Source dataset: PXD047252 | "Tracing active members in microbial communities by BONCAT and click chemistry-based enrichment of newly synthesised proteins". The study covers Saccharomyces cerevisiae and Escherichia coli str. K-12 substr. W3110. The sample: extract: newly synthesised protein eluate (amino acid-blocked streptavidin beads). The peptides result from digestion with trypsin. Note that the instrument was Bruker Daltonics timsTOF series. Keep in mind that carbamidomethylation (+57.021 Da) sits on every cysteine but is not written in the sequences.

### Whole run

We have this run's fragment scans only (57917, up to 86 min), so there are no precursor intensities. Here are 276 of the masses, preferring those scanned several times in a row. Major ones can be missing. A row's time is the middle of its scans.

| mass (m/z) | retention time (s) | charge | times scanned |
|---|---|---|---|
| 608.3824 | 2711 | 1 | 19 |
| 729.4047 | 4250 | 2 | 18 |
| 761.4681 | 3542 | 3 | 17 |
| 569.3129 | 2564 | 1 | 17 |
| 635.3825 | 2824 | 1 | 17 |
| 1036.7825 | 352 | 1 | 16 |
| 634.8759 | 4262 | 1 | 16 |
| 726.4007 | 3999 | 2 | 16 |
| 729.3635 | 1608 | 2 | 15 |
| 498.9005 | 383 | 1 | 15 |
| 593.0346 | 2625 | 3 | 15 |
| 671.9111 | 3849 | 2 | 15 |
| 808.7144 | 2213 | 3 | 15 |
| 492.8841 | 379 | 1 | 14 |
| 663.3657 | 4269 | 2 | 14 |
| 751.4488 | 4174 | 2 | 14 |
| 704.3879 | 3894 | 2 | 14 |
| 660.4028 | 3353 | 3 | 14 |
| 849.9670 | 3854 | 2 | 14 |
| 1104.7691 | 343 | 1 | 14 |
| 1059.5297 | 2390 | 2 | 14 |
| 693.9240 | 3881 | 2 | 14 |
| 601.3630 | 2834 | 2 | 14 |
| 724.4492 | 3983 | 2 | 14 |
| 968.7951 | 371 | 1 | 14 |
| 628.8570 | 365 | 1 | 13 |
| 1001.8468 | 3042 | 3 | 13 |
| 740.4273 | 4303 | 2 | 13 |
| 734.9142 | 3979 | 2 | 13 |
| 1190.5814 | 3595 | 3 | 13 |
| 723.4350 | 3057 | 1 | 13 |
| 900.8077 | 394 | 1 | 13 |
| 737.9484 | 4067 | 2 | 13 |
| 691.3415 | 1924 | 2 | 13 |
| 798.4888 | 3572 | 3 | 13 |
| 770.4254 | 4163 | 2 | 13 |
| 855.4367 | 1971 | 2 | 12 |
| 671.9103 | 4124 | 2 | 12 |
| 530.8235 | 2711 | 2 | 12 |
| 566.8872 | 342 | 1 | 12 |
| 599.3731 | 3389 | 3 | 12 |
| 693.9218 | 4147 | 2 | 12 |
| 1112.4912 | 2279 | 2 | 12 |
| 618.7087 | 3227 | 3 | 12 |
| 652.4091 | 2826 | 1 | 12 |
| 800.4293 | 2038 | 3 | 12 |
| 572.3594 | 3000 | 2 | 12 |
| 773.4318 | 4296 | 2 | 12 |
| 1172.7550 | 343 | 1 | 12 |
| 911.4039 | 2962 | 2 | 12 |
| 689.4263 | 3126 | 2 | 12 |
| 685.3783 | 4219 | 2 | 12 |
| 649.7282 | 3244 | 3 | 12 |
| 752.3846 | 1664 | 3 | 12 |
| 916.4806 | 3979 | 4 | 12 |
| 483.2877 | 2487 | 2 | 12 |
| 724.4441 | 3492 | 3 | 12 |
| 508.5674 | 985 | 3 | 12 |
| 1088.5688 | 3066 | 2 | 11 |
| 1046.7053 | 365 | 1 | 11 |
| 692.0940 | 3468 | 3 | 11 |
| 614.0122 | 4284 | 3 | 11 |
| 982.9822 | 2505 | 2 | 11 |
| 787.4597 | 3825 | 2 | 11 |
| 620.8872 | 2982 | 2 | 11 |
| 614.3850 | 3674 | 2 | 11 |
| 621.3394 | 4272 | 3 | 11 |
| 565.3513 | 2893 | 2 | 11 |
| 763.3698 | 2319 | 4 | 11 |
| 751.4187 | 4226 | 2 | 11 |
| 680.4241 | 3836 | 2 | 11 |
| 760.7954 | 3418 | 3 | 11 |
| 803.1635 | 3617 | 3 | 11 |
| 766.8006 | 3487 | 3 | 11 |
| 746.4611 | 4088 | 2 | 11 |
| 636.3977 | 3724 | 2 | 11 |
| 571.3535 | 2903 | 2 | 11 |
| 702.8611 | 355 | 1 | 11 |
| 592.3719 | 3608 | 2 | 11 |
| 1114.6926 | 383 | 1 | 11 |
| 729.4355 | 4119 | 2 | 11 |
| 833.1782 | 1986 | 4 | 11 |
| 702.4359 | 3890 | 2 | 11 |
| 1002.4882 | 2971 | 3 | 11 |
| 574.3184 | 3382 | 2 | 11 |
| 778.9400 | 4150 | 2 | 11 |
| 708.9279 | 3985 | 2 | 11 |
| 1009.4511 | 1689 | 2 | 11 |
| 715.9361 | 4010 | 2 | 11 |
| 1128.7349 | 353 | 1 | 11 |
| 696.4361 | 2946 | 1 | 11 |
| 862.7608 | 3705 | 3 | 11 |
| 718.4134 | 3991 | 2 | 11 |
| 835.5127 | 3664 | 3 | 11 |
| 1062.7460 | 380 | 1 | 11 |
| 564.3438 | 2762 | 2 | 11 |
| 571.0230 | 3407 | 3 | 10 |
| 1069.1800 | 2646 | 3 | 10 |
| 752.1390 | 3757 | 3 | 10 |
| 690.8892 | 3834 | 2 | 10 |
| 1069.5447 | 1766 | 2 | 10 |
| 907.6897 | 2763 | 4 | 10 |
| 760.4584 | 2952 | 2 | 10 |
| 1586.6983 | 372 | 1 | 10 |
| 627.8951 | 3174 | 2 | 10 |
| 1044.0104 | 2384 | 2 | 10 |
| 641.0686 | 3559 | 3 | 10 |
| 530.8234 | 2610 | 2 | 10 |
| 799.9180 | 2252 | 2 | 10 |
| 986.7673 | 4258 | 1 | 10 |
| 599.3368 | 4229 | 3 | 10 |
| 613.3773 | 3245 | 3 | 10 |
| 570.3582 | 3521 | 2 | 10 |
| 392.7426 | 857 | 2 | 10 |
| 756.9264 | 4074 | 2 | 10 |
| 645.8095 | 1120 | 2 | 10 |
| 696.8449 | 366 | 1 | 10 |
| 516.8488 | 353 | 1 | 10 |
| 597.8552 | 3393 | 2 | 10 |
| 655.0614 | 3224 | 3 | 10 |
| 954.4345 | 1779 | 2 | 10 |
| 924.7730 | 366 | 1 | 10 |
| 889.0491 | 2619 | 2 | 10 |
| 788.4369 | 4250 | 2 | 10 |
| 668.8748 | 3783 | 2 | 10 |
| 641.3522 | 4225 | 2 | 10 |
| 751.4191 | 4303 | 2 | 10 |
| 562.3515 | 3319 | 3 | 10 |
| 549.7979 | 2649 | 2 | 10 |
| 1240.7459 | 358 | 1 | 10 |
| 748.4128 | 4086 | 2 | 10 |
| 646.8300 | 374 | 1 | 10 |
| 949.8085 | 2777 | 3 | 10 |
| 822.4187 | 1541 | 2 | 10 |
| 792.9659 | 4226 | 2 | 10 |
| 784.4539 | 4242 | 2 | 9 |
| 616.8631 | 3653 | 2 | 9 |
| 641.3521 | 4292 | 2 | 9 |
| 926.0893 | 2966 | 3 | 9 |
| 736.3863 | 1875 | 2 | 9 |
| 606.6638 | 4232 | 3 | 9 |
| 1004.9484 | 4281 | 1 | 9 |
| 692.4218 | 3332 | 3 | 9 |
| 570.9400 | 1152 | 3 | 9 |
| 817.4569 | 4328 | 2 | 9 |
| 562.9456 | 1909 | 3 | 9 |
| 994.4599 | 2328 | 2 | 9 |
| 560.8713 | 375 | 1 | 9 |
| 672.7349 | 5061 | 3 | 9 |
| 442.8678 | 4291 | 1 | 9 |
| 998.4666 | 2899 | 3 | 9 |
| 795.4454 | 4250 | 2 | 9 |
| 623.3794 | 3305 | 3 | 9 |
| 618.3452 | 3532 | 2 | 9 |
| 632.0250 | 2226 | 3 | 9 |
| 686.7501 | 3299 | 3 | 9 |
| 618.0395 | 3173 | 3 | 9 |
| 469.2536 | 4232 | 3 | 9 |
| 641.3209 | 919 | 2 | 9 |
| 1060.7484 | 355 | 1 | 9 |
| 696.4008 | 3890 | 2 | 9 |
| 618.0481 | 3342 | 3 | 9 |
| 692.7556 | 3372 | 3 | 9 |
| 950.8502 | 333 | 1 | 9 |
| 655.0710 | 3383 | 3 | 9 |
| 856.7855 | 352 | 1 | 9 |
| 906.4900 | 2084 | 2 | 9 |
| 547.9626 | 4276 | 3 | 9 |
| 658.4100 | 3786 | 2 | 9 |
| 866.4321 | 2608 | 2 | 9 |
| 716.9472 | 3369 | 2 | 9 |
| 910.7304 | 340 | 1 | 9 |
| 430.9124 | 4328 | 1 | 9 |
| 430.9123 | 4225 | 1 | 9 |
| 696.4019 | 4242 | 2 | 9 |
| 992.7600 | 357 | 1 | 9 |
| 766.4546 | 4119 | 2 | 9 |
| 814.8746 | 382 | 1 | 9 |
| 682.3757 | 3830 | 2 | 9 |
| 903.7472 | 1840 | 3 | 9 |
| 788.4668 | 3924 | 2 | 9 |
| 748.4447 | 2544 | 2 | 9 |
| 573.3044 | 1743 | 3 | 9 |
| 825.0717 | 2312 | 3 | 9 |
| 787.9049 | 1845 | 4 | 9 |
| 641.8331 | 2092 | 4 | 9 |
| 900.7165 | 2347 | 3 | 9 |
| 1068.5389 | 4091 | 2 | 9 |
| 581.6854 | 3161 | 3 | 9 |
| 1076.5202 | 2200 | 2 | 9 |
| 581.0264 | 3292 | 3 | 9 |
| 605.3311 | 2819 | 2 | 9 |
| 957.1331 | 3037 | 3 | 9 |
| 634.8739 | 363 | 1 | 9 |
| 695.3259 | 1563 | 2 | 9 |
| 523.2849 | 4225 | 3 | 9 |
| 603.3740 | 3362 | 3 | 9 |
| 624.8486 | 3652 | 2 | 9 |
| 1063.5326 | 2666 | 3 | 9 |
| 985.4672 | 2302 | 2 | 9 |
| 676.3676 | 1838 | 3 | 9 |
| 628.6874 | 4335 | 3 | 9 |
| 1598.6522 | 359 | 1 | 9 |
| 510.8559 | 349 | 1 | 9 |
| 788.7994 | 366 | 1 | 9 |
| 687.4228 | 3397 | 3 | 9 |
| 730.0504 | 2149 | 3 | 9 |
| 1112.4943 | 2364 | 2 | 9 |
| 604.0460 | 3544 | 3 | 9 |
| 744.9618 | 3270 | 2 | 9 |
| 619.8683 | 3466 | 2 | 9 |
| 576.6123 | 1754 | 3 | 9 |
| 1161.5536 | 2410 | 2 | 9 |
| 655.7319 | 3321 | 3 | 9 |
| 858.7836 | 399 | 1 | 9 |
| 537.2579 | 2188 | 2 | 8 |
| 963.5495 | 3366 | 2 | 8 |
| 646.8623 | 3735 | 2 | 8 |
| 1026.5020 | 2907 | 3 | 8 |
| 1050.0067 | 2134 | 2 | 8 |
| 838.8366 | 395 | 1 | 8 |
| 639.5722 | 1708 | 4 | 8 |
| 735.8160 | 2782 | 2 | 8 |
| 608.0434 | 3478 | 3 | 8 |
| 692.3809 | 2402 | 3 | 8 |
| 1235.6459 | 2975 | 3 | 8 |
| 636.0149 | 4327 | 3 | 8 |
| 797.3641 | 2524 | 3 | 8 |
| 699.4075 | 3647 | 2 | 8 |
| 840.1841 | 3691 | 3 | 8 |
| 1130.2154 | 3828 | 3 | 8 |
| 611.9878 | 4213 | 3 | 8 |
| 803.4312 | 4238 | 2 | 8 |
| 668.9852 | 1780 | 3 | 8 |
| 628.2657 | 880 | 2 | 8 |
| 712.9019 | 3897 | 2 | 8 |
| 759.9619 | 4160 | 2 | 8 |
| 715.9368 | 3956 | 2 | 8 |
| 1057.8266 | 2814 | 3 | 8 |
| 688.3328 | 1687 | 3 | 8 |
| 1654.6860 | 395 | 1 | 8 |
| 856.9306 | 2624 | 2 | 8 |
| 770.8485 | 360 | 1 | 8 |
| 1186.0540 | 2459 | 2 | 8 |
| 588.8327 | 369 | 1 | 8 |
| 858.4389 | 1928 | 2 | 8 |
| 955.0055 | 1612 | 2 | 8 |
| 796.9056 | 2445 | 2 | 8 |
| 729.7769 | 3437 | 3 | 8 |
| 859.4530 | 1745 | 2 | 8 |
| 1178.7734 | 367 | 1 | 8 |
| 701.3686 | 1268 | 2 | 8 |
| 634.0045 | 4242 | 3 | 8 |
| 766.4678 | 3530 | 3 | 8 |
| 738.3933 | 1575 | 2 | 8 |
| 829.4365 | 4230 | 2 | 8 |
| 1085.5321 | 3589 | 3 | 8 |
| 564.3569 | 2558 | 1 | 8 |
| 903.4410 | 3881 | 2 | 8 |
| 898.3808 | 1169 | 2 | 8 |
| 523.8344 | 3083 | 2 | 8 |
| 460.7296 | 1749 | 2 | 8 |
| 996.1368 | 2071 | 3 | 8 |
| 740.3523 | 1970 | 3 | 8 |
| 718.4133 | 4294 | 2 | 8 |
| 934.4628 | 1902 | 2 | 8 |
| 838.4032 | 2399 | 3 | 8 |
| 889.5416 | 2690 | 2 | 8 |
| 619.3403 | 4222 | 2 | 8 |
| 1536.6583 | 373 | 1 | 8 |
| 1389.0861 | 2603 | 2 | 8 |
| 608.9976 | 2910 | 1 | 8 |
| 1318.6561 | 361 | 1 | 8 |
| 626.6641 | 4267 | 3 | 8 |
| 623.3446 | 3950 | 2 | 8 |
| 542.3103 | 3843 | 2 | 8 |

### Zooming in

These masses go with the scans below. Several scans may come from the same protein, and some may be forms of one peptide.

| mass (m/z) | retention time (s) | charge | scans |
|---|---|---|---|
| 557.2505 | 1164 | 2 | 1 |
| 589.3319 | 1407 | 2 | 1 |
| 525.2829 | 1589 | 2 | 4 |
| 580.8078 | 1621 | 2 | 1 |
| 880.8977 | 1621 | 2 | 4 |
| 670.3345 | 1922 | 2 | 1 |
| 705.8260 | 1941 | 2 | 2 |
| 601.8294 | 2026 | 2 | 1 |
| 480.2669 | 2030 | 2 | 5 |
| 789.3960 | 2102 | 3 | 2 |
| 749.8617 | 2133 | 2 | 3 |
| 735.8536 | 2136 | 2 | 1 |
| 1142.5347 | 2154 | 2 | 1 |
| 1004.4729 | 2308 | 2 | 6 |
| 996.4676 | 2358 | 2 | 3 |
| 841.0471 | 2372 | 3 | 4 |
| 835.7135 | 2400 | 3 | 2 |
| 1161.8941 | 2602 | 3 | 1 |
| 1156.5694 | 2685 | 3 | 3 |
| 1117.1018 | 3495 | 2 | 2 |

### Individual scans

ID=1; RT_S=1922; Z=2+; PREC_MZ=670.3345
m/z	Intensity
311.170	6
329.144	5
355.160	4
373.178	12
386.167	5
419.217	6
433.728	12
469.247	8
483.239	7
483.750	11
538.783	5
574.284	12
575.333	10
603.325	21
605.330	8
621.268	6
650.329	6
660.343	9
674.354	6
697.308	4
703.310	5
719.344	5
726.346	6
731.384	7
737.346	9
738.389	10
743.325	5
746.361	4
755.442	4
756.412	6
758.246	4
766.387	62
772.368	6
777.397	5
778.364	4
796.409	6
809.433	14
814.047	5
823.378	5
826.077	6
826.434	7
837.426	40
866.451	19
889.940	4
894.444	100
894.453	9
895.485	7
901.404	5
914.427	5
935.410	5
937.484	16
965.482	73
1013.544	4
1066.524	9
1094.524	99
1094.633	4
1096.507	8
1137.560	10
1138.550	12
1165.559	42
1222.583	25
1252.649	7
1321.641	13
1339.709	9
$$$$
Peptide candidates:
  ARDFLYAGAEAGV (confidence 0.99)
From: Acetylornithine/succinyldiaminopimelate aminotransferase (argD, P18335)
Assigned peaks: [(329.144, "internal-AGAE"), (419.217, "b7++"), (574.284, "y7"), (575.333, "a5"), (603.325, "b5"), (737.346, "y8"), (738.389, "a6"), (766.387, "b6"), (809.433, "a7"), (837.426, "b7"), (866.451, "a8"), (894.444, "b8"), (937.484, "a9"), (965.482, "b9"), (1066.524, "a10"), (1094.524, "b10"), (1137.560, "a11"), (1165.559, "b11"), (1222.583, "b12")]

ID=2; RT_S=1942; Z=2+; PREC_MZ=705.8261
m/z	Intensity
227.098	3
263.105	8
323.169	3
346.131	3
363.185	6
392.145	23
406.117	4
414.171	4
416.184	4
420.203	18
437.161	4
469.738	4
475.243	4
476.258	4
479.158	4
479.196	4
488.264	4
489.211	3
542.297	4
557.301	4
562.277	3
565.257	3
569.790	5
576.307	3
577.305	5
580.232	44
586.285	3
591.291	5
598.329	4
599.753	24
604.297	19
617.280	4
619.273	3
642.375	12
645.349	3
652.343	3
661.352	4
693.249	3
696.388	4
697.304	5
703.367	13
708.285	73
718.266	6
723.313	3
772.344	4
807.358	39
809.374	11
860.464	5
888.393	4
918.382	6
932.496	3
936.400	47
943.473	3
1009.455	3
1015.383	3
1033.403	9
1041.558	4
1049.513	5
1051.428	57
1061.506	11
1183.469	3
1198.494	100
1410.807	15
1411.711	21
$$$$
Peptide candidates:
  LVFDEVQCGMGR (confidence 0.99)
From: Acetylornithine/succinyldiaminopimelate aminotransferase (argD, P18335)
Assigned peaks: [(263.105, "internal-FD"), (346.131, "y6-NH3++"), (363.185, "y3"), (392.145, "internal-FDE"), (406.117, "internal-CGMG"), (420.203, "y4"), (580.232, "y5"), (586.285, "b5-H2O"), (599.753, "y10++"), (604.297, "b5"), (703.367, "b6"), (708.285, "y6"), (807.358, "y7"), (918.382, "y8-H2O"), (936.400, "y8"), (1051.428, "y9"), (1198.494, "y10")]

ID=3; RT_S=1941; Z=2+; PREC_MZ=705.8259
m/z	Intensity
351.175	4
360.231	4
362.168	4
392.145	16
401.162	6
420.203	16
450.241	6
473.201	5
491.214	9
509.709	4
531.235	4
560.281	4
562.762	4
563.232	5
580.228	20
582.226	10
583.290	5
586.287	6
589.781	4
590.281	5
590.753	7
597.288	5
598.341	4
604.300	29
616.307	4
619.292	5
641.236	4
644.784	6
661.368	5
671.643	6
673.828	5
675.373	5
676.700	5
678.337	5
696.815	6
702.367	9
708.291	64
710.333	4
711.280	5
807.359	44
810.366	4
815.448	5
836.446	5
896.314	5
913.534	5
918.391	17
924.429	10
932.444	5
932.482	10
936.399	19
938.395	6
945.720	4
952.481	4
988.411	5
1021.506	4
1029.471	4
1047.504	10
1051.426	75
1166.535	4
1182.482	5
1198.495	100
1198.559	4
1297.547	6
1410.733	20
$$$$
Same precursor as scan 2 and at about the same time. Shared peaks include scan 2's b5, y4, y5, y6, y7, y8, y9 and y10.
Peptide candidates:
  LVFDEVQCGMGR (confidence 0.99)
From: Acetylornithine/succinyldiaminopimelate aminotransferase (argD, P18335)
Assigned peaks: [(360.231, "b3"), (362.168, "internal-VFD"), (392.145, "internal-FDE"), (420.203, "y4"), (491.214, "internal-VFDE"), (580.228, "y5"), (586.287, "b5-H2O"), (590.753, "y10-H2O++"), (604.300, "b5"), (696.815, "precursor-H2O++"), (708.291, "y6"), (807.359, "y7"), (918.391, "y8-H2O"), (936.399, "y8"), (1051.426, "y9"), (1198.495, "y10"), (1297.547, "y11")]

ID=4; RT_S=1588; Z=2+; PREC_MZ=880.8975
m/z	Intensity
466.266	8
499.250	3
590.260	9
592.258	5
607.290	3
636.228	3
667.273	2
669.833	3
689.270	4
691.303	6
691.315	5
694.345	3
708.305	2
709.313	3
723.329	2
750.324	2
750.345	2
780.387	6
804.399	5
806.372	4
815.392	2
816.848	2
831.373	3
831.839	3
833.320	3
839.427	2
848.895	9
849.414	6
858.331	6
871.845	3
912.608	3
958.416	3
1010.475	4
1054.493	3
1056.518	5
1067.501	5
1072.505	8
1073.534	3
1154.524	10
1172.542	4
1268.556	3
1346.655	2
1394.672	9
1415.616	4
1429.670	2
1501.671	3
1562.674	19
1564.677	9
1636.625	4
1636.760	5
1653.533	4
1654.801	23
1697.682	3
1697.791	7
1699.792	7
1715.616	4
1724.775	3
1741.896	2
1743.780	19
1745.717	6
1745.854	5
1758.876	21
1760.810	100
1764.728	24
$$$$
Peptide candidates:
  VVFM(+15.99)NSGTEANETAFK (confidence 0.90)
From: Acetylornithine/succinyldiaminopimelate aminotransferase (argD, P18335)
Assigned peaks: [(466.266, "y4"), (590.260, "b5-NH3"), (607.290, "b5"), (708.305, "y13++"), (780.387, "y7"), (831.373, "y15++"), (1010.475, "y9"), (1067.501, "y10"), (1154.524, "y11"), (1268.556, "y12"), (1415.616, "y13"), (1562.674, "y14"), (1760.810, "precursor")]

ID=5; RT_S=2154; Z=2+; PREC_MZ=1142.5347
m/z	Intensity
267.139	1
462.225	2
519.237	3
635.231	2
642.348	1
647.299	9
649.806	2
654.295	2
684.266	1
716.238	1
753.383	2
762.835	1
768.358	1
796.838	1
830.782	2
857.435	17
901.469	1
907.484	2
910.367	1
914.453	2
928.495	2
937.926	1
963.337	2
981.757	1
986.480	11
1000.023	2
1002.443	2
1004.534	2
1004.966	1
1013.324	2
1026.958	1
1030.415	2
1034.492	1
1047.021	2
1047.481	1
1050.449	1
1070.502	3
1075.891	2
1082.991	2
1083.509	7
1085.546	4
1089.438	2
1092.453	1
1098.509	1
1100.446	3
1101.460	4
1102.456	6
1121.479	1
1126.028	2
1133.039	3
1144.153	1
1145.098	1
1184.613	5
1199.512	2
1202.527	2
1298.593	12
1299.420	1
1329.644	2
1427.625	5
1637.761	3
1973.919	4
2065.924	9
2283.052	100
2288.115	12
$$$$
Peptide candidates:
  AVMDDHTCAVVVEPIQGEGGVT (confidence 0.99)
From: Acetylornithine/succinyldiaminopimelate aminotransferase (argD, P18335)
Assigned peaks: [(462.225, "y5"), (519.237, "y6"), (647.299, "y7"), (649.806, "b12++"), (762.835, "b14++"), (857.435, "y9"), (986.480, "y10"), (1004.966, "b19++"), (1082.991, "b21++"), (1085.546, "y11"), (1098.509, "y21-NH3++"), (1100.446, "b10"), (1184.613, "y12"), (1199.512, "b11"), (1298.593, "b12"), (1427.625, "b13"), (1637.761, "b15"), (2065.924, "b20")]

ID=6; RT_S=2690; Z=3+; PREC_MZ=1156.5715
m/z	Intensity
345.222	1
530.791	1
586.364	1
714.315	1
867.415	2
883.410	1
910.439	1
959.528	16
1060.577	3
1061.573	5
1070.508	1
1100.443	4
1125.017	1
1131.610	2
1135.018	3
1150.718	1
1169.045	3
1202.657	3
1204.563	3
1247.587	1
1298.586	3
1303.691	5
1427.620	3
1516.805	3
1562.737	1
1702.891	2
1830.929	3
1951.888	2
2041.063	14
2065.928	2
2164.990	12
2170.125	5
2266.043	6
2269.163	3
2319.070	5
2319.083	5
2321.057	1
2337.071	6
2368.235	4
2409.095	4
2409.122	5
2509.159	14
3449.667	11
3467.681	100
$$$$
Relative to scan 5, the neutral mass is about 1183.64 Da heavier. Shared peaks include scan 5's b10, b12, b13 and b20. Shifted by that mass: that scan's y6 to 1702.891 (y17 here), y7 to 1830.929 (y18 here), y9 to 2041.063 (y20 here), y10 to 2170.125 (y21 here), y11 to 2269.163 (y22 here).
Peptide candidates:
  AVMDDHTCAVVVEPIQGEGGVTAATPEFLQGLR (confidence 0.90)
From: Acetylornithine/succinyldiaminopimelate aminotransferase (argD, P18335)
Assigned peaks: [(345.222, "y3"), (530.791, "y9++"), (586.364, "y5"), (714.315, "b13++"), (883.410, "b16++"), (959.528, "y8"), (1060.577, "y9"), (1100.443, "b10"), (1125.017, "b22-NH3++"), (1131.610, "y10"), (1169.045, "b23++"), (1202.657, "y11"), (1204.563, "b24++"), (1298.586, "b12"), (1303.691, "y12"), (1427.620, "b13"), (1516.805, "y15"), (1702.891, "y17"), (1830.929, "y18"), (1951.888, "b18"), (2041.063, "y20"), (2065.928, "b20"), (2164.990, "b21"), (2170.125, "y21"), (2266.043, "b22"), (2269.163, "y22"), (2319.070, "b23-H2O"), (2337.071, "b23"), (2368.235, "y23"), (2509.159, "b25"), (3467.681, "precursor")]

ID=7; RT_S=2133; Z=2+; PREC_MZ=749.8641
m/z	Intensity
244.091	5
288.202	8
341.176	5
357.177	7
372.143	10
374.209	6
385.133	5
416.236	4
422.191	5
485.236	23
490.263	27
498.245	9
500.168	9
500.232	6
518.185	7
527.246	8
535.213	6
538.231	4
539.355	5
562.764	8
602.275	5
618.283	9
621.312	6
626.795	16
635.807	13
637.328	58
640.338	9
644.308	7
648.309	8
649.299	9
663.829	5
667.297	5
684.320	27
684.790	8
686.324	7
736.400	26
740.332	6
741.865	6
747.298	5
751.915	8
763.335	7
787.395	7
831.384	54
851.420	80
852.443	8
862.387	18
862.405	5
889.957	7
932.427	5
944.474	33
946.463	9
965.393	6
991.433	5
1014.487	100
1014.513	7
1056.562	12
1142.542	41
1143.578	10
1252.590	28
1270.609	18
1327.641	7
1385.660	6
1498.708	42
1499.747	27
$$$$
Peptide candidates:
  IDQQYDVFSDIR (confidence 0.99)
From: Acetylornithine/succinyldiaminopimelate aminotransferase (argD, P18335)
Assigned peaks: [(244.091, "internal-DQ"), (288.202, "y2"), (357.177, "b3"), (485.236, "b4"), (490.263, "y4"), (535.213, "internal-DQQY"), (562.764, "y9-H2O++"), (626.795, "y10-H2O++"), (635.807, "y10++"), (637.328, "y5"), (648.309, "b5"), (684.320, "y11-H2O++"), (736.400, "y6"), (763.335, "b6"), (851.420, "y7"), (862.387, "b7"), (991.433, "b8-H2O"), (1014.487, "y8"), (1142.542, "y9"), (1252.590, "y10-H2O"), (1270.609, "y10"), (1385.660, "y11")]

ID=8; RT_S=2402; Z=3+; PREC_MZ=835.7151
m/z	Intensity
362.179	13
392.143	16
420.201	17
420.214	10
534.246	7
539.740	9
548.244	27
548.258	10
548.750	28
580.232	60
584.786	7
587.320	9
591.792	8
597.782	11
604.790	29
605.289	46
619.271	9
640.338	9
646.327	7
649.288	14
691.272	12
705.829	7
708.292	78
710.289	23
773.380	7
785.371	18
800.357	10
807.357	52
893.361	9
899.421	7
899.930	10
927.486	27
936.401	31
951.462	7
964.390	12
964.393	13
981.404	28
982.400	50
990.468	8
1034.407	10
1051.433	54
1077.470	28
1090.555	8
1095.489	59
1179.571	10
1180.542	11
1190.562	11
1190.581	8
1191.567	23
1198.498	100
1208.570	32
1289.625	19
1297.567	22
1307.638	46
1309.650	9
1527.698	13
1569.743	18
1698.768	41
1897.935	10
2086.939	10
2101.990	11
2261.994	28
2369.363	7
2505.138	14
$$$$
Against scan 2, this peptide measures about 1094.49 Da heavier. Recurring here: that scan's y4, y5, y6, y7, y8, y9 and y10. Shifted by that mass: scan 2's b5 to 1698.768 (b14 here).
Peptide candidates:
  ELCDQHQALLVFDEVQCGMGR (confidence 0.99)
From: Acetylornithine/succinyldiaminopimelate aminotransferase (argD, P18335)
Assigned peaks: [(392.143, "internal-FDE"), (420.201, "y4"), (539.740, "b9-NH3++"), (548.244, "b9++"), (548.750, "b9++ 13C"), (580.232, "y5"), (604.790, "b10++"), (649.288, "y11++"), (691.272, "y6-NH3"), (705.829, "y12++"), (708.292, "y6"), (785.371, "b13++"), (807.357, "y7"), (893.361, "b7-H2O"), (899.421, "b15++"), (899.930, "b15++ 13C"), (936.401, "y8"), (964.393, "b8-H2O"), (982.400, "b8"), (1034.407, "y9-NH3"), (1051.433, "y9"), (1077.470, "b9-H2O"), (1095.489, "b9"), (1190.562, "b10-H2O"), (1198.498, "y10"), (1208.570, "b10"), (1289.625, "b11-H2O"), (1297.567, "y11"), (1307.638, "b11"), (1569.743, "b13"), (1698.768, "b14"), (2505.138, "precursor")]

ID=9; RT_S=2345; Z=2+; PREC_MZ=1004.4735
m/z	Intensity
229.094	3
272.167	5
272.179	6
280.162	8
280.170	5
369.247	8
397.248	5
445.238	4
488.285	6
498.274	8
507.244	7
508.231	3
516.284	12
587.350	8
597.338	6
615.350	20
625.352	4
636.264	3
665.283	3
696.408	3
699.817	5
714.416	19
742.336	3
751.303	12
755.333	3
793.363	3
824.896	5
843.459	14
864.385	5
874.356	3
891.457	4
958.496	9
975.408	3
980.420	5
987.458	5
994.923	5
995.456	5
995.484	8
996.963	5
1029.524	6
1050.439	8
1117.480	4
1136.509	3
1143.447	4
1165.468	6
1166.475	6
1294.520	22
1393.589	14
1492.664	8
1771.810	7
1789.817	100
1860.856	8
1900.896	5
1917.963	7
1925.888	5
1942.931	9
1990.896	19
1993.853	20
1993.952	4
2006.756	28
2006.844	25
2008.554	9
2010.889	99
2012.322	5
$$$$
Peptide candidates:
  FAPSLVVEDADIDEGM(+15.99)QR (confidence 0.99)
From: Acetylornithine/succinyldiaminopimelate aminotransferase (argD, P18335)
Assigned peaks: [(488.285, "a5"), (498.274, "b5-H2O"), (507.244, "y4"), (516.284, "b5"), (587.350, "a6"), (597.338, "b6-H2O"), (615.350, "b6"), (625.352, "internal-PSLVVE"), (696.408, "b7-H2O"), (714.416, "b7"), (751.303, "y6"), (843.459, "b8"), (864.385, "y7"), (958.496, "b9"), (995.456, "precursor-H2O++"), (1029.524, "b10"), (1050.439, "y9"), (1165.468, "y10"), (1166.475, "y10 13C"), (1294.520, "y11"), (1393.589, "y12"), (1492.664, "y13"), (1771.810, "y16-H2O"), (1789.817, "y16"), (1860.856, "y17")]

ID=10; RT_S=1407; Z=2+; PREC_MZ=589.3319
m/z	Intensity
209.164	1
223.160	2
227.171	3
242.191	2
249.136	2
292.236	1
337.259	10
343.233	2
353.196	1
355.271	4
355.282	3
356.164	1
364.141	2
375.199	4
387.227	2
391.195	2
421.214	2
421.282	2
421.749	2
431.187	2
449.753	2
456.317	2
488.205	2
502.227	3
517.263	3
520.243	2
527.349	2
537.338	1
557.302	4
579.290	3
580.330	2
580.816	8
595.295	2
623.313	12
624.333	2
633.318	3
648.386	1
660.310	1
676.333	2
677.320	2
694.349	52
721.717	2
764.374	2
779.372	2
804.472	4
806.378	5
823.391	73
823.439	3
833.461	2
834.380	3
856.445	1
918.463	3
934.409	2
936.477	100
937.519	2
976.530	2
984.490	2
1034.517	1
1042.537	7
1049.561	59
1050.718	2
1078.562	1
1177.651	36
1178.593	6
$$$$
Peptide candidates:
  KLIEATFAER (confidence 0.99)
From: Acetylornithine/succinyldiaminopimelate aminotransferase (argD, P18335)
Assigned peaks: [(337.259, "b3-H2O"), (355.271, "b3"), (375.199, "y3"), (391.195, "internal-ATFA"), (537.338, "b5-H2O"), (580.330, "precursor-H2O++"), (580.816, "precursor-NH3++"), (623.313, "y5"), (676.333, "y6-H2O"), (677.320, "y6-NH3"), (694.349, "y6"), (806.378, "y7-NH3"), (823.391, "y7"), (918.463, "y8-H2O"), (936.477, "y8"), (1049.561, "y9"), (1177.651, "precursor")]

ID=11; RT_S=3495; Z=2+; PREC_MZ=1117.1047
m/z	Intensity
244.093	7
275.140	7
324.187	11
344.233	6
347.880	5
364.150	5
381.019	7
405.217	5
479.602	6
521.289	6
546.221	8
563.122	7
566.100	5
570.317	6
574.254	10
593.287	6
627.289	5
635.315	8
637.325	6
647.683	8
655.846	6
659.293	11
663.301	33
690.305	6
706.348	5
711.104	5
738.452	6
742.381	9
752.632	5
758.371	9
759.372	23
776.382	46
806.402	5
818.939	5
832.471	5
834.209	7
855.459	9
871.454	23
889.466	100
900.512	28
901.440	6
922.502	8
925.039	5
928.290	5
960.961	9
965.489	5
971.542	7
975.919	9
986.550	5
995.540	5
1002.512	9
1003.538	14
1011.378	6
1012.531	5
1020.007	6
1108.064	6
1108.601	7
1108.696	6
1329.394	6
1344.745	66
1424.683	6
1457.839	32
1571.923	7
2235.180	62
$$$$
Peptide candidates:
  ATFDEVILPIYAPAEFIPVK (confidence 0.90)
From: Acetylornithine/succinyldiaminopimelate aminotransferase (argD, P18335)
Assigned peaks: [(364.150, "internal-TFD"), (546.221, "b5-H2O"), (663.301, "b6"), (758.371, "b7-H2O"), (776.382, "b7"), (871.454, "b8-H2O"), (889.466, "b8"), (900.512, "y8"), (971.542, "y9"), (1108.601, "precursor-NH3++"), (1344.745, "y12"), (1457.839, "y13")]

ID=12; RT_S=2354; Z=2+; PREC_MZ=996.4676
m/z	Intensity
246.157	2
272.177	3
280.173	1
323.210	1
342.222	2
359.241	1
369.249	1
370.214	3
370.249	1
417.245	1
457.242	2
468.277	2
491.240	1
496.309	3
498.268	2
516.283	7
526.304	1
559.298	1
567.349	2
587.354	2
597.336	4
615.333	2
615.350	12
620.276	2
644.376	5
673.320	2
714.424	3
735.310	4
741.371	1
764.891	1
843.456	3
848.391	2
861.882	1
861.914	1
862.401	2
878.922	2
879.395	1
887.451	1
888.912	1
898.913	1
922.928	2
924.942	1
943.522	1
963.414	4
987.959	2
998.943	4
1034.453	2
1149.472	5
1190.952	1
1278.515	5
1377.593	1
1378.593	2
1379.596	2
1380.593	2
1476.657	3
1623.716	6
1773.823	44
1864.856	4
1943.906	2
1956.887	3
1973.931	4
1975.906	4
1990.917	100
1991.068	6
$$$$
Compared with scan 9, this peptide measures about 16.01 Da lighter. Recurring here: that scan's b5, b6, b7 and b8. Shifted by that mass: that scan's y4 to 491.240, y7 to 848.391, y10 to 1149.472, y11 to 1278.515, y12 to 1377.593.
Peptide candidates:
  FAPSLVVEDADIDEGMQR (confidence 0.99)
From: Acetylornithine/succinyldiaminopimelate aminotransferase (argD, P18335)
Assigned peaks: [(491.240, "y4"), (496.309, "internal-PSLVV"), (498.268, "b5-H2O"), (516.283, "b5"), (587.354, "a6"), (597.336, "b6-H2O"), (615.350, "b6"), (620.276, "y5"), (714.424, "b7"), (735.310, "y6"), (843.456, "b8"), (848.391, "y7"), (878.922, "y16-NH3++"), (922.928, "y17++"), (963.414, "y8"), (987.959, "precursor-NH3++"), (1034.453, "y9"), (1149.472, "y10"), (1278.515, "y11"), (1377.593, "y12"), (1378.593, "y12 13C"), (1379.596, "y12 13C2"), (1380.593, "y12 13C3"), (1476.657, "y13"), (1773.823, "y16")]

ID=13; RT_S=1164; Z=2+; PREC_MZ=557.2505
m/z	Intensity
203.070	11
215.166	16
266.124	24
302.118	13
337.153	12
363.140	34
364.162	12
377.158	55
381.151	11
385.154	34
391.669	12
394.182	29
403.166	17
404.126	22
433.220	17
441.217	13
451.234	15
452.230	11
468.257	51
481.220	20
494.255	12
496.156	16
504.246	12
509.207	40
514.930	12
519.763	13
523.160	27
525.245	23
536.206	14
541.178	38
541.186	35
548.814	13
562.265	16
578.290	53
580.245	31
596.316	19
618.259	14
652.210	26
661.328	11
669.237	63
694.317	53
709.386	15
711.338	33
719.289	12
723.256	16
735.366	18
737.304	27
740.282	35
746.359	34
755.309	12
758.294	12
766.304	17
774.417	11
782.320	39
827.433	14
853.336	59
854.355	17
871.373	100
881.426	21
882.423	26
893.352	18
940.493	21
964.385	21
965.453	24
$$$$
Peptide candidates:
  ELCDQHQAL (confidence 0.99)
From: Acetylornithine/succinyldiaminopimelate aminotransferase (argD, P18335)
Assigned peaks: [(381.151, "internal-DQH"), (385.154, "b3-H2O"), (394.182, "internal-QHQ"), (403.166, "b3"), (404.126, "internal-CDQ"), (451.234, "y4-NH3"), (468.257, "y4"), (509.207, "internal-DQHQ"), (541.186, "internal-CDQH"), (596.316, "y5"), (694.317, "y6-NH3"), (711.338, "y6"), (854.355, "y7-NH3"), (871.373, "y7"), (893.352, "b7-H2O")]

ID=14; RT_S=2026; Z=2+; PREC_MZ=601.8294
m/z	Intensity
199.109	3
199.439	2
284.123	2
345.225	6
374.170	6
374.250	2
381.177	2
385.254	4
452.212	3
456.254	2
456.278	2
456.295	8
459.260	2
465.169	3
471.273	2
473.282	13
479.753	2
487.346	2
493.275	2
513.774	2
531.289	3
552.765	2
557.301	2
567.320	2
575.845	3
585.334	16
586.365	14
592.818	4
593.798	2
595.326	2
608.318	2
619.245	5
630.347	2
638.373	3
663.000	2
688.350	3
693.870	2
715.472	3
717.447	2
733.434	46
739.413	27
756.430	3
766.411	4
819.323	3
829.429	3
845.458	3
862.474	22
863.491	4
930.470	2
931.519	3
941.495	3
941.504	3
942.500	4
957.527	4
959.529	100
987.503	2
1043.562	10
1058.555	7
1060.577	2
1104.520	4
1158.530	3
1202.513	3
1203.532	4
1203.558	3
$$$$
Compared with scan 6, the neutral mass is about 2265.05 Da lighter. Shared peaks include that scan's y3, y5, y8 and y9.
Peptide candidates:
  AATPEFLQGLR (confidence 0.99)
From: Acetylornithine/succinyldiaminopimelate aminotransferase (argD, P18335)
Assigned peaks: [(199.109, "internal-TP"), (345.225, "y3"), (374.170, "internal-PEF"), (452.212, "b5-H2O"), (456.254, "y4-NH3"), (473.282, "y4"), (557.301, "y10-H2O++"), (586.365, "y5"), (592.818, "precursor-H2O++"), (733.434, "y6"), (862.474, "y7"), (942.500, "y8-NH3"), (959.529, "y8"), (1060.577, "y9")]

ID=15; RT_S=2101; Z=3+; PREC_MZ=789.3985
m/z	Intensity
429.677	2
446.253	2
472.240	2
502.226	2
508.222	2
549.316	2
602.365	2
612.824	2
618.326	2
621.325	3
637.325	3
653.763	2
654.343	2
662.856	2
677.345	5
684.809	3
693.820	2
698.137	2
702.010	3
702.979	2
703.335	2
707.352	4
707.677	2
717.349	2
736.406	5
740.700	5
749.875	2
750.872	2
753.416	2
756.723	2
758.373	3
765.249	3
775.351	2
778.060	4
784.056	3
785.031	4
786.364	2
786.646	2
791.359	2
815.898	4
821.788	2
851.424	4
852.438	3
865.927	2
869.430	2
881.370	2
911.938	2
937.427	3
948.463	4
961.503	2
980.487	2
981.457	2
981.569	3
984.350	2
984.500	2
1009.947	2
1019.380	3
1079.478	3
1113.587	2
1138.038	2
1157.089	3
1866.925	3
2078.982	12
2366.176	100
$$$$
Compared with scan 7, this peptide measures about 867.46 Da heavier. The peaks in common include scan 7's y5, y6 and y7.
Peptide candidates:
  FVDHLQKIDQQYDVFSDIR (confidence 0.90)
From: Acetylornithine/succinyldiaminopimelate aminotransferase (argD, P18335)
Assigned peaks: [(612.824, "b10++"), (637.325, "y5"), (684.809, "y11-NH3++"), (707.352, "y17+++"), (736.406, "y6"), (749.875, "y12++"), (758.373, "b12++"), (815.898, "b13++"), (851.424, "y7"), (869.430, "y14-NH3++"), (981.569, "b8"), (2078.982, "b17"), (2366.176, "precursor")]

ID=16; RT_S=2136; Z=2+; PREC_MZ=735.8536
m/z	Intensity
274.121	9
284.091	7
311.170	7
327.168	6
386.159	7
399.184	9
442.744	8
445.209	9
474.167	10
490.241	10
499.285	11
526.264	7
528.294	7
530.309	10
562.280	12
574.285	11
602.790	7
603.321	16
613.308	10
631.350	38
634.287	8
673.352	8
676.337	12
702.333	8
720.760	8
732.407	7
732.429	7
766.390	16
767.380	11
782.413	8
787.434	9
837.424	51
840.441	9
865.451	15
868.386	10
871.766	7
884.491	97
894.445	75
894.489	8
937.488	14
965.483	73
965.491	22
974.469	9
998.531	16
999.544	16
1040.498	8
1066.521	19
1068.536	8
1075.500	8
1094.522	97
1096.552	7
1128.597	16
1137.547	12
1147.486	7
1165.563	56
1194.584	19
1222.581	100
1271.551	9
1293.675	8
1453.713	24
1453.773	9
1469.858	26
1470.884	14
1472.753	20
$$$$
Against scan 1, the neutral mass is about 131.04 Da heavier. Recurring here: that scan's b5, b6, b7, b8, b9, b10, b11 and b12. Moved by the same mass: that scan's y8 to 868.386 (y9 here).
Peptide candidates:
  ARDFLYAGAEAGVM (confidence 0.99)
From: Acetylornithine/succinyldiaminopimelate aminotransferase (argD, P18335)
Assigned peaks: [(490.241, "b4"), (574.285, "b11-H2O++"), (602.790, "b12-H2O++"), (603.321, "b5"), (634.287, "y7"), (766.390, "b6"), (837.424, "b7"), (868.386, "y9"), (894.445, "b8"), (937.488, "a9"), (965.483, "b9"), (1094.522, "b10"), (1165.563, "b11"), (1194.584, "a12"), (1222.581, "b12")]

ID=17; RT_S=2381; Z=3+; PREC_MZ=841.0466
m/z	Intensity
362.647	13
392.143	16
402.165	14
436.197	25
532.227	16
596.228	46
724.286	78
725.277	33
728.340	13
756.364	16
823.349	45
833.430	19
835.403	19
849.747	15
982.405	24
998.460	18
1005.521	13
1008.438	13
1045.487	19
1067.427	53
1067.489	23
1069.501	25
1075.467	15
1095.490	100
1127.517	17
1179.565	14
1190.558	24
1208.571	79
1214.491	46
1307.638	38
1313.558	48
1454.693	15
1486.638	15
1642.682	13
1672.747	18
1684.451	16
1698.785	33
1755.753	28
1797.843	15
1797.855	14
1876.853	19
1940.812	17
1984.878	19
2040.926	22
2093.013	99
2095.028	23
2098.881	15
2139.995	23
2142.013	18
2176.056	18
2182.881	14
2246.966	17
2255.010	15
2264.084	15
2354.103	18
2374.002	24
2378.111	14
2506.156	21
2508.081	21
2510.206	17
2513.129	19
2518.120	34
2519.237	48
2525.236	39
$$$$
Against scan 8, the neutral mass is about 15.99 Da heavier. Recurring here: scan 8's b8, b9, b10, b11 and b14. Shifted by that mass: that scan's y4 to 436.197, y5 to 596.228, y6 to 724.286, y7 to 823.349, y9 to 1067.427.
Peptide candidates:
  ELCDQHQALLVFDEVQCGM(+15.99)GR (confidence 0.90)
From: Acetylornithine/succinyldiaminopimelate aminotransferase (argD, P18335)
Assigned peaks: [(362.647, "y6++"), (392.143, "internal-FDE"), (436.197, "y4"), (532.227, "y5-CH4SO"), (596.228, "y5"), (724.286, "y6"), (823.349, "y7"), (982.405, "b8"), (1067.427, "y9"), (1067.489, "a9"), (1095.490, "b9"), (1190.558, "b10-H2O"), (1208.571, "b10"), (1214.491, "y10"), (1307.638, "b11"), (1313.558, "y11"), (1698.785, "b14"), (1797.843, "b15")]

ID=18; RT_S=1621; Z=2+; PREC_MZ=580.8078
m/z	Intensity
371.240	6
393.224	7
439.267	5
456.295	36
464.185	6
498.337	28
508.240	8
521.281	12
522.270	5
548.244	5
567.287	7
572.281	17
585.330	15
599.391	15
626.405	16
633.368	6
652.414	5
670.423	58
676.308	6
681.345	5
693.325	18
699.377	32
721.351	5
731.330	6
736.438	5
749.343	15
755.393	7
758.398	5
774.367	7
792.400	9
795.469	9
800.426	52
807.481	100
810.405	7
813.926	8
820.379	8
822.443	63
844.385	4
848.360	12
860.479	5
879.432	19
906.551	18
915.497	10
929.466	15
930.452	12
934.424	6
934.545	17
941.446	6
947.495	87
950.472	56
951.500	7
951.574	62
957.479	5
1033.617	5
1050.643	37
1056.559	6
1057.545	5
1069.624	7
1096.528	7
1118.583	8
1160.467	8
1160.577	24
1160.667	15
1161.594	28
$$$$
Peptide candidates:
  NVFTNEPALR (confidence 0.99)
From: Acetylornithine/succinyldiaminopimelate aminotransferase (argD, P18335)
Assigned peaks: [(439.267, "y4-NH3"), (456.295, "y4"), (585.330, "y5"), (699.377, "y6"), (800.426, "y7"), (947.495, "y8")]

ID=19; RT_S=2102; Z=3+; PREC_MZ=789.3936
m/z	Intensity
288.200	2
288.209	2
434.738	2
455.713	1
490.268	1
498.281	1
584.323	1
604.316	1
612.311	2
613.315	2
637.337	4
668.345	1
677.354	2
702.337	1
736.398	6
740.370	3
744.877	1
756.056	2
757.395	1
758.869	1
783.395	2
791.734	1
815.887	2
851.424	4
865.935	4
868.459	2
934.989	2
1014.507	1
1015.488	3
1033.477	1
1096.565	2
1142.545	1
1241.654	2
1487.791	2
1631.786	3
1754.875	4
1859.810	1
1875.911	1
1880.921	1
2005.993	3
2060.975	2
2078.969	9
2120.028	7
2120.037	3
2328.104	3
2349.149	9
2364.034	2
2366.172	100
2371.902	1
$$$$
Same precursor as scan 15 and at about the same time. The peaks in common include scan 15's b13++, b17, y5, y6 and y7.
Peptide candidates:
  FVDHLQKIDQQYDVFSDIR (confidence 0.99)
From: Acetylornithine/succinyldiaminopimelate aminotransferase (argD, P18335)
Assigned peaks: [(288.200, "y2"), (434.738, "b7++"), (490.268, "y4"), (604.316, "b10-NH3++"), (612.311, "b5"), (637.337, "y5"), (668.345, "b11-NH3++"), (736.398, "y6"), (740.370, "b6"), (783.395, "precursor-H2O+++"), (815.887, "b13++"), (851.424, "y7"), (868.459, "b7"), (1014.507, "y8"), (1096.565, "b9"), (1142.545, "y9"), (1754.875, "y14"), (2060.975, "b17-H2O"), (2078.969, "b17"), (2120.037, "y17"), (2366.172, "precursor")]

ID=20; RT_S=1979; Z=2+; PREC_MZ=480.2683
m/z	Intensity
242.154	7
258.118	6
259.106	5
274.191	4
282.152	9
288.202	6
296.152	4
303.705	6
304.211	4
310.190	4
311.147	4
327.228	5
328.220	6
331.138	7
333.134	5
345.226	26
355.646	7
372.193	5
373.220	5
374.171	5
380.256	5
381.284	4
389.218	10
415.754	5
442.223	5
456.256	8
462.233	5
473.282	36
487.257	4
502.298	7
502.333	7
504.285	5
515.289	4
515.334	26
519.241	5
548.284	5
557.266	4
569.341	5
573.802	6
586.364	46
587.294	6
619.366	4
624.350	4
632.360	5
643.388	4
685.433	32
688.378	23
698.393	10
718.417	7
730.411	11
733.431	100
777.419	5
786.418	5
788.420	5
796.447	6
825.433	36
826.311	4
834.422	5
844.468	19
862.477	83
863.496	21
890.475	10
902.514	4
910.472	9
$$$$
Compared with scan 14, this peptide measures about 243.12 Da lighter. The peaks in common include scan 14's y3, y4, y5, y6 and y7.
Peptide candidates:
  PEFLQGLR (confidence 0.99)
From: Acetylornithine/succinyldiaminopimelate aminotransferase (argD, P18335)
Assigned peaks: [(288.202, "y2"), (345.226, "y3"), (374.171, "b3"), (389.218, "internal-FLQ"), (456.256, "y4-NH3"), (473.282, "y4"), (487.257, "b4"), (569.341, "y5-NH3"), (586.364, "y5"), (733.431, "y6"), (844.468, "y7-H2O"), (862.477, "y7")]

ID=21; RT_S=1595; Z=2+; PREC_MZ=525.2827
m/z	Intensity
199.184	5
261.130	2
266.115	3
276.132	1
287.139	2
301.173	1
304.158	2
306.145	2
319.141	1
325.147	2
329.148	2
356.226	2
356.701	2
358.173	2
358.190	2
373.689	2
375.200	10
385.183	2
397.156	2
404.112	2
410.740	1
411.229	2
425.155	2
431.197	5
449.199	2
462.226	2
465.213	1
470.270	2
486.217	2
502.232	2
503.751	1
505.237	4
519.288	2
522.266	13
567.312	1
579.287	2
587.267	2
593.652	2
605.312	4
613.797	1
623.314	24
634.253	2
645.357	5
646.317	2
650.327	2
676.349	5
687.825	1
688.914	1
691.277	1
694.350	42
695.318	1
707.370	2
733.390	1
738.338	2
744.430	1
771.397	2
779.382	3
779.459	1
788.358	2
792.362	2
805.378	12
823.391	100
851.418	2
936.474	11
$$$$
Relative to scan 10, this peptide measures about 128.10 Da lighter. The peaks in common include that scan's y3, y5, y6, y7 and y8.
Peptide candidates:
  LIEATFAER (confidence 0.99)
From: Acetylornithine/succinyldiaminopimelate aminotransferase (argD, P18335)
Assigned peaks: [(304.158, "y2"), (358.173, "y3-NH3"), (375.200, "y3"), (449.199, "internal-EATF"), (505.237, "y4-NH3"), (522.266, "y4"), (623.314, "y5"), (694.350, "y6"), (805.378, "y7-H2O"), (823.391, "y7"), (936.474, "y8")]

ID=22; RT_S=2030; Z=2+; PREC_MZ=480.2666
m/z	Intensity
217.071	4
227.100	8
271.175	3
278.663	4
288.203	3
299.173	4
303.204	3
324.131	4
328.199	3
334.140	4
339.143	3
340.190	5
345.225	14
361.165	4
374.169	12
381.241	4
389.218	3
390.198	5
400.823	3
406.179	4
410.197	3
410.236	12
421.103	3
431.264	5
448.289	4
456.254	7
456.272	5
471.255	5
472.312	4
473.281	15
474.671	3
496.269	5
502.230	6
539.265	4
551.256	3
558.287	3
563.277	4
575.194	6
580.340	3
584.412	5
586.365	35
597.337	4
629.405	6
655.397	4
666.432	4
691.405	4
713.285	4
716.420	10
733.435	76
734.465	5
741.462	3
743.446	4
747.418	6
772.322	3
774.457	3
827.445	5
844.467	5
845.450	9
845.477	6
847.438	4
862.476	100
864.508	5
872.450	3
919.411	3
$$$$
The same precursor as scan 20. Recurring here: that scan's b3, y2, y3, y4, y5, y6 and y7.
Peptide candidates:
  PEFLQGLR (confidence 0.99)
From: Acetylornithine/succinyldiaminopimelate aminotransferase (argD, P18335)
Assigned peaks: [(227.100, "b2"), (271.175, "y2-NH3"), (288.203, "y2"), (299.173, "internal-LQG"), (328.199, "y3-NH3"), (345.225, "y3"), (374.169, "b3"), (389.218, "internal-FLQ"), (456.254, "y4-NH3"), (471.255, "precursor-H2O++"), (473.281, "y4"), (586.365, "y5"), (733.435, "y6"), (844.467, "y7-H2O"), (845.450, "y7-NH3"), (862.476, "y7")]

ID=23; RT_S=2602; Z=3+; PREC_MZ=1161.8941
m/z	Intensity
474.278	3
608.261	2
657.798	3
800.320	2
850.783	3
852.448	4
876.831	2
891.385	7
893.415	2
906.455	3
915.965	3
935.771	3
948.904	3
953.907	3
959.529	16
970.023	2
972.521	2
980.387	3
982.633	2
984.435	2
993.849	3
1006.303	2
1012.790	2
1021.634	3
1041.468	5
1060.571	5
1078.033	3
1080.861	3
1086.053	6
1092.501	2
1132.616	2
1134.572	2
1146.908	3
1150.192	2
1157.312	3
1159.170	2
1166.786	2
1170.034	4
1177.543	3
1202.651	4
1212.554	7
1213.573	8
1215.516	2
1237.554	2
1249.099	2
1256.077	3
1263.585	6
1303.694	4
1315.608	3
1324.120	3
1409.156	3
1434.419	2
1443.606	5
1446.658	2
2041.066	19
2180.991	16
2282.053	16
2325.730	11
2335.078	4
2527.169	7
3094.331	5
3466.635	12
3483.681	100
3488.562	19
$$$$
Compared with scan 6, this peptide measures about 15.97 Da heavier. Shared peaks include that scan's y8, y9, y11, y12 and y20. Moved by the same mass, divided by the ion's charge: that scan's b13 to 1443.606, b21 to 2180.991, b22 to 2282.053, b24++ to 1212.554.
Peptide candidates:
  AVM(+15.99)DDHTCAVVVEPIQGEGGVTAATPEFLQGLR (confidence 0.90)
From: Acetylornithine/succinyldiaminopimelate aminotransferase (argD, P18335)
Assigned peaks: [(608.261, "b11++"), (657.798, "b12++"), (915.965, "y18++"), (959.529, "y8"), (972.521, "y19++"), (984.435, "b18++"), (1041.468, "b20++"), (1060.571, "y9"), (1202.651, "y11"), (1212.554, "b24++"), (1215.516, "b11"), (1303.694, "y12"), (1443.606, "b13"), (2041.066, "y20"), (2180.991, "b21"), (2282.053, "b22"), (2335.078, "b23-H2O"), (3483.681, "precursor")]

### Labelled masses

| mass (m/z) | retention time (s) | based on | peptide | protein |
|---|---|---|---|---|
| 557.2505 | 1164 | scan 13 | ELCDQHQAL | argD |
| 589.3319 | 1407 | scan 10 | KLIEATFAER | argD |
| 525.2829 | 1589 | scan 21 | LIEATFAER | argD |
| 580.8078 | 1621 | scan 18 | NVFTNEPALR | argD |
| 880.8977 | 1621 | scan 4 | VVFM(+15.99)NSGTEANETAFK | argD |
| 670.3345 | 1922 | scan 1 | ARDFLYAGAEAGV | argD |
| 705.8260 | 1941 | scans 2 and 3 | LVFDEVQCGMGR | argD |
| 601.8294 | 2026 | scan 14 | AATPEFLQGLR | argD |
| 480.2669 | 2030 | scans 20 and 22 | PEFLQGLR | argD |
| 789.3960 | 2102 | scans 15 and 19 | FVDHLQKIDQQYDVFSDIR | argD |
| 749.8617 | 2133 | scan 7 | IDQQYDVFSDIR | argD |
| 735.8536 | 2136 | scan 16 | ARDFLYAGAEAGVM | argD |
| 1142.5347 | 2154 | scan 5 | AVMDDHTCAVVVEPIQGEGGVT | argD |
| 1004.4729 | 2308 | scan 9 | FAPSLVVEDADIDEGM(+15.99)QR | argD |
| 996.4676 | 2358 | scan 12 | FAPSLVVEDADIDEGMQR | argD |
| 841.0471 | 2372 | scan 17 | ELCDQHQALLVFDEVQCGM(+15.99)GR | argD |
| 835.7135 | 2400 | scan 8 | ELCDQHQALLVFDEVQCGMGR | argD |
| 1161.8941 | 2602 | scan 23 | AVM(+15.99)DDHTCAVVVEPIQGEGGVTAATPEFLQGLR | argD |
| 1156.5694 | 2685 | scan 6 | AVMDDHTCAVVVEPIQGEGGVTAATPEFLQGLR | argD |
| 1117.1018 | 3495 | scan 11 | ATFDEVILPIYAPAEFIPVK | argD |

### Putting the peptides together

- Scans 1, 2, 3, 4, 5, 6, 7, 8, 9, 10, 11, 12, 13, 14, 15, 16, 17, 18, 19, 20, 21, 22 and 23: 17 peptides of Acetylornithine/succinyldiaminopimelate aminotransferase (argD, P18335). These scans cover residues 11-30, 79-88, 92-117, 181-234, 318-336, 354-367 and 378-395 of its 406 residues.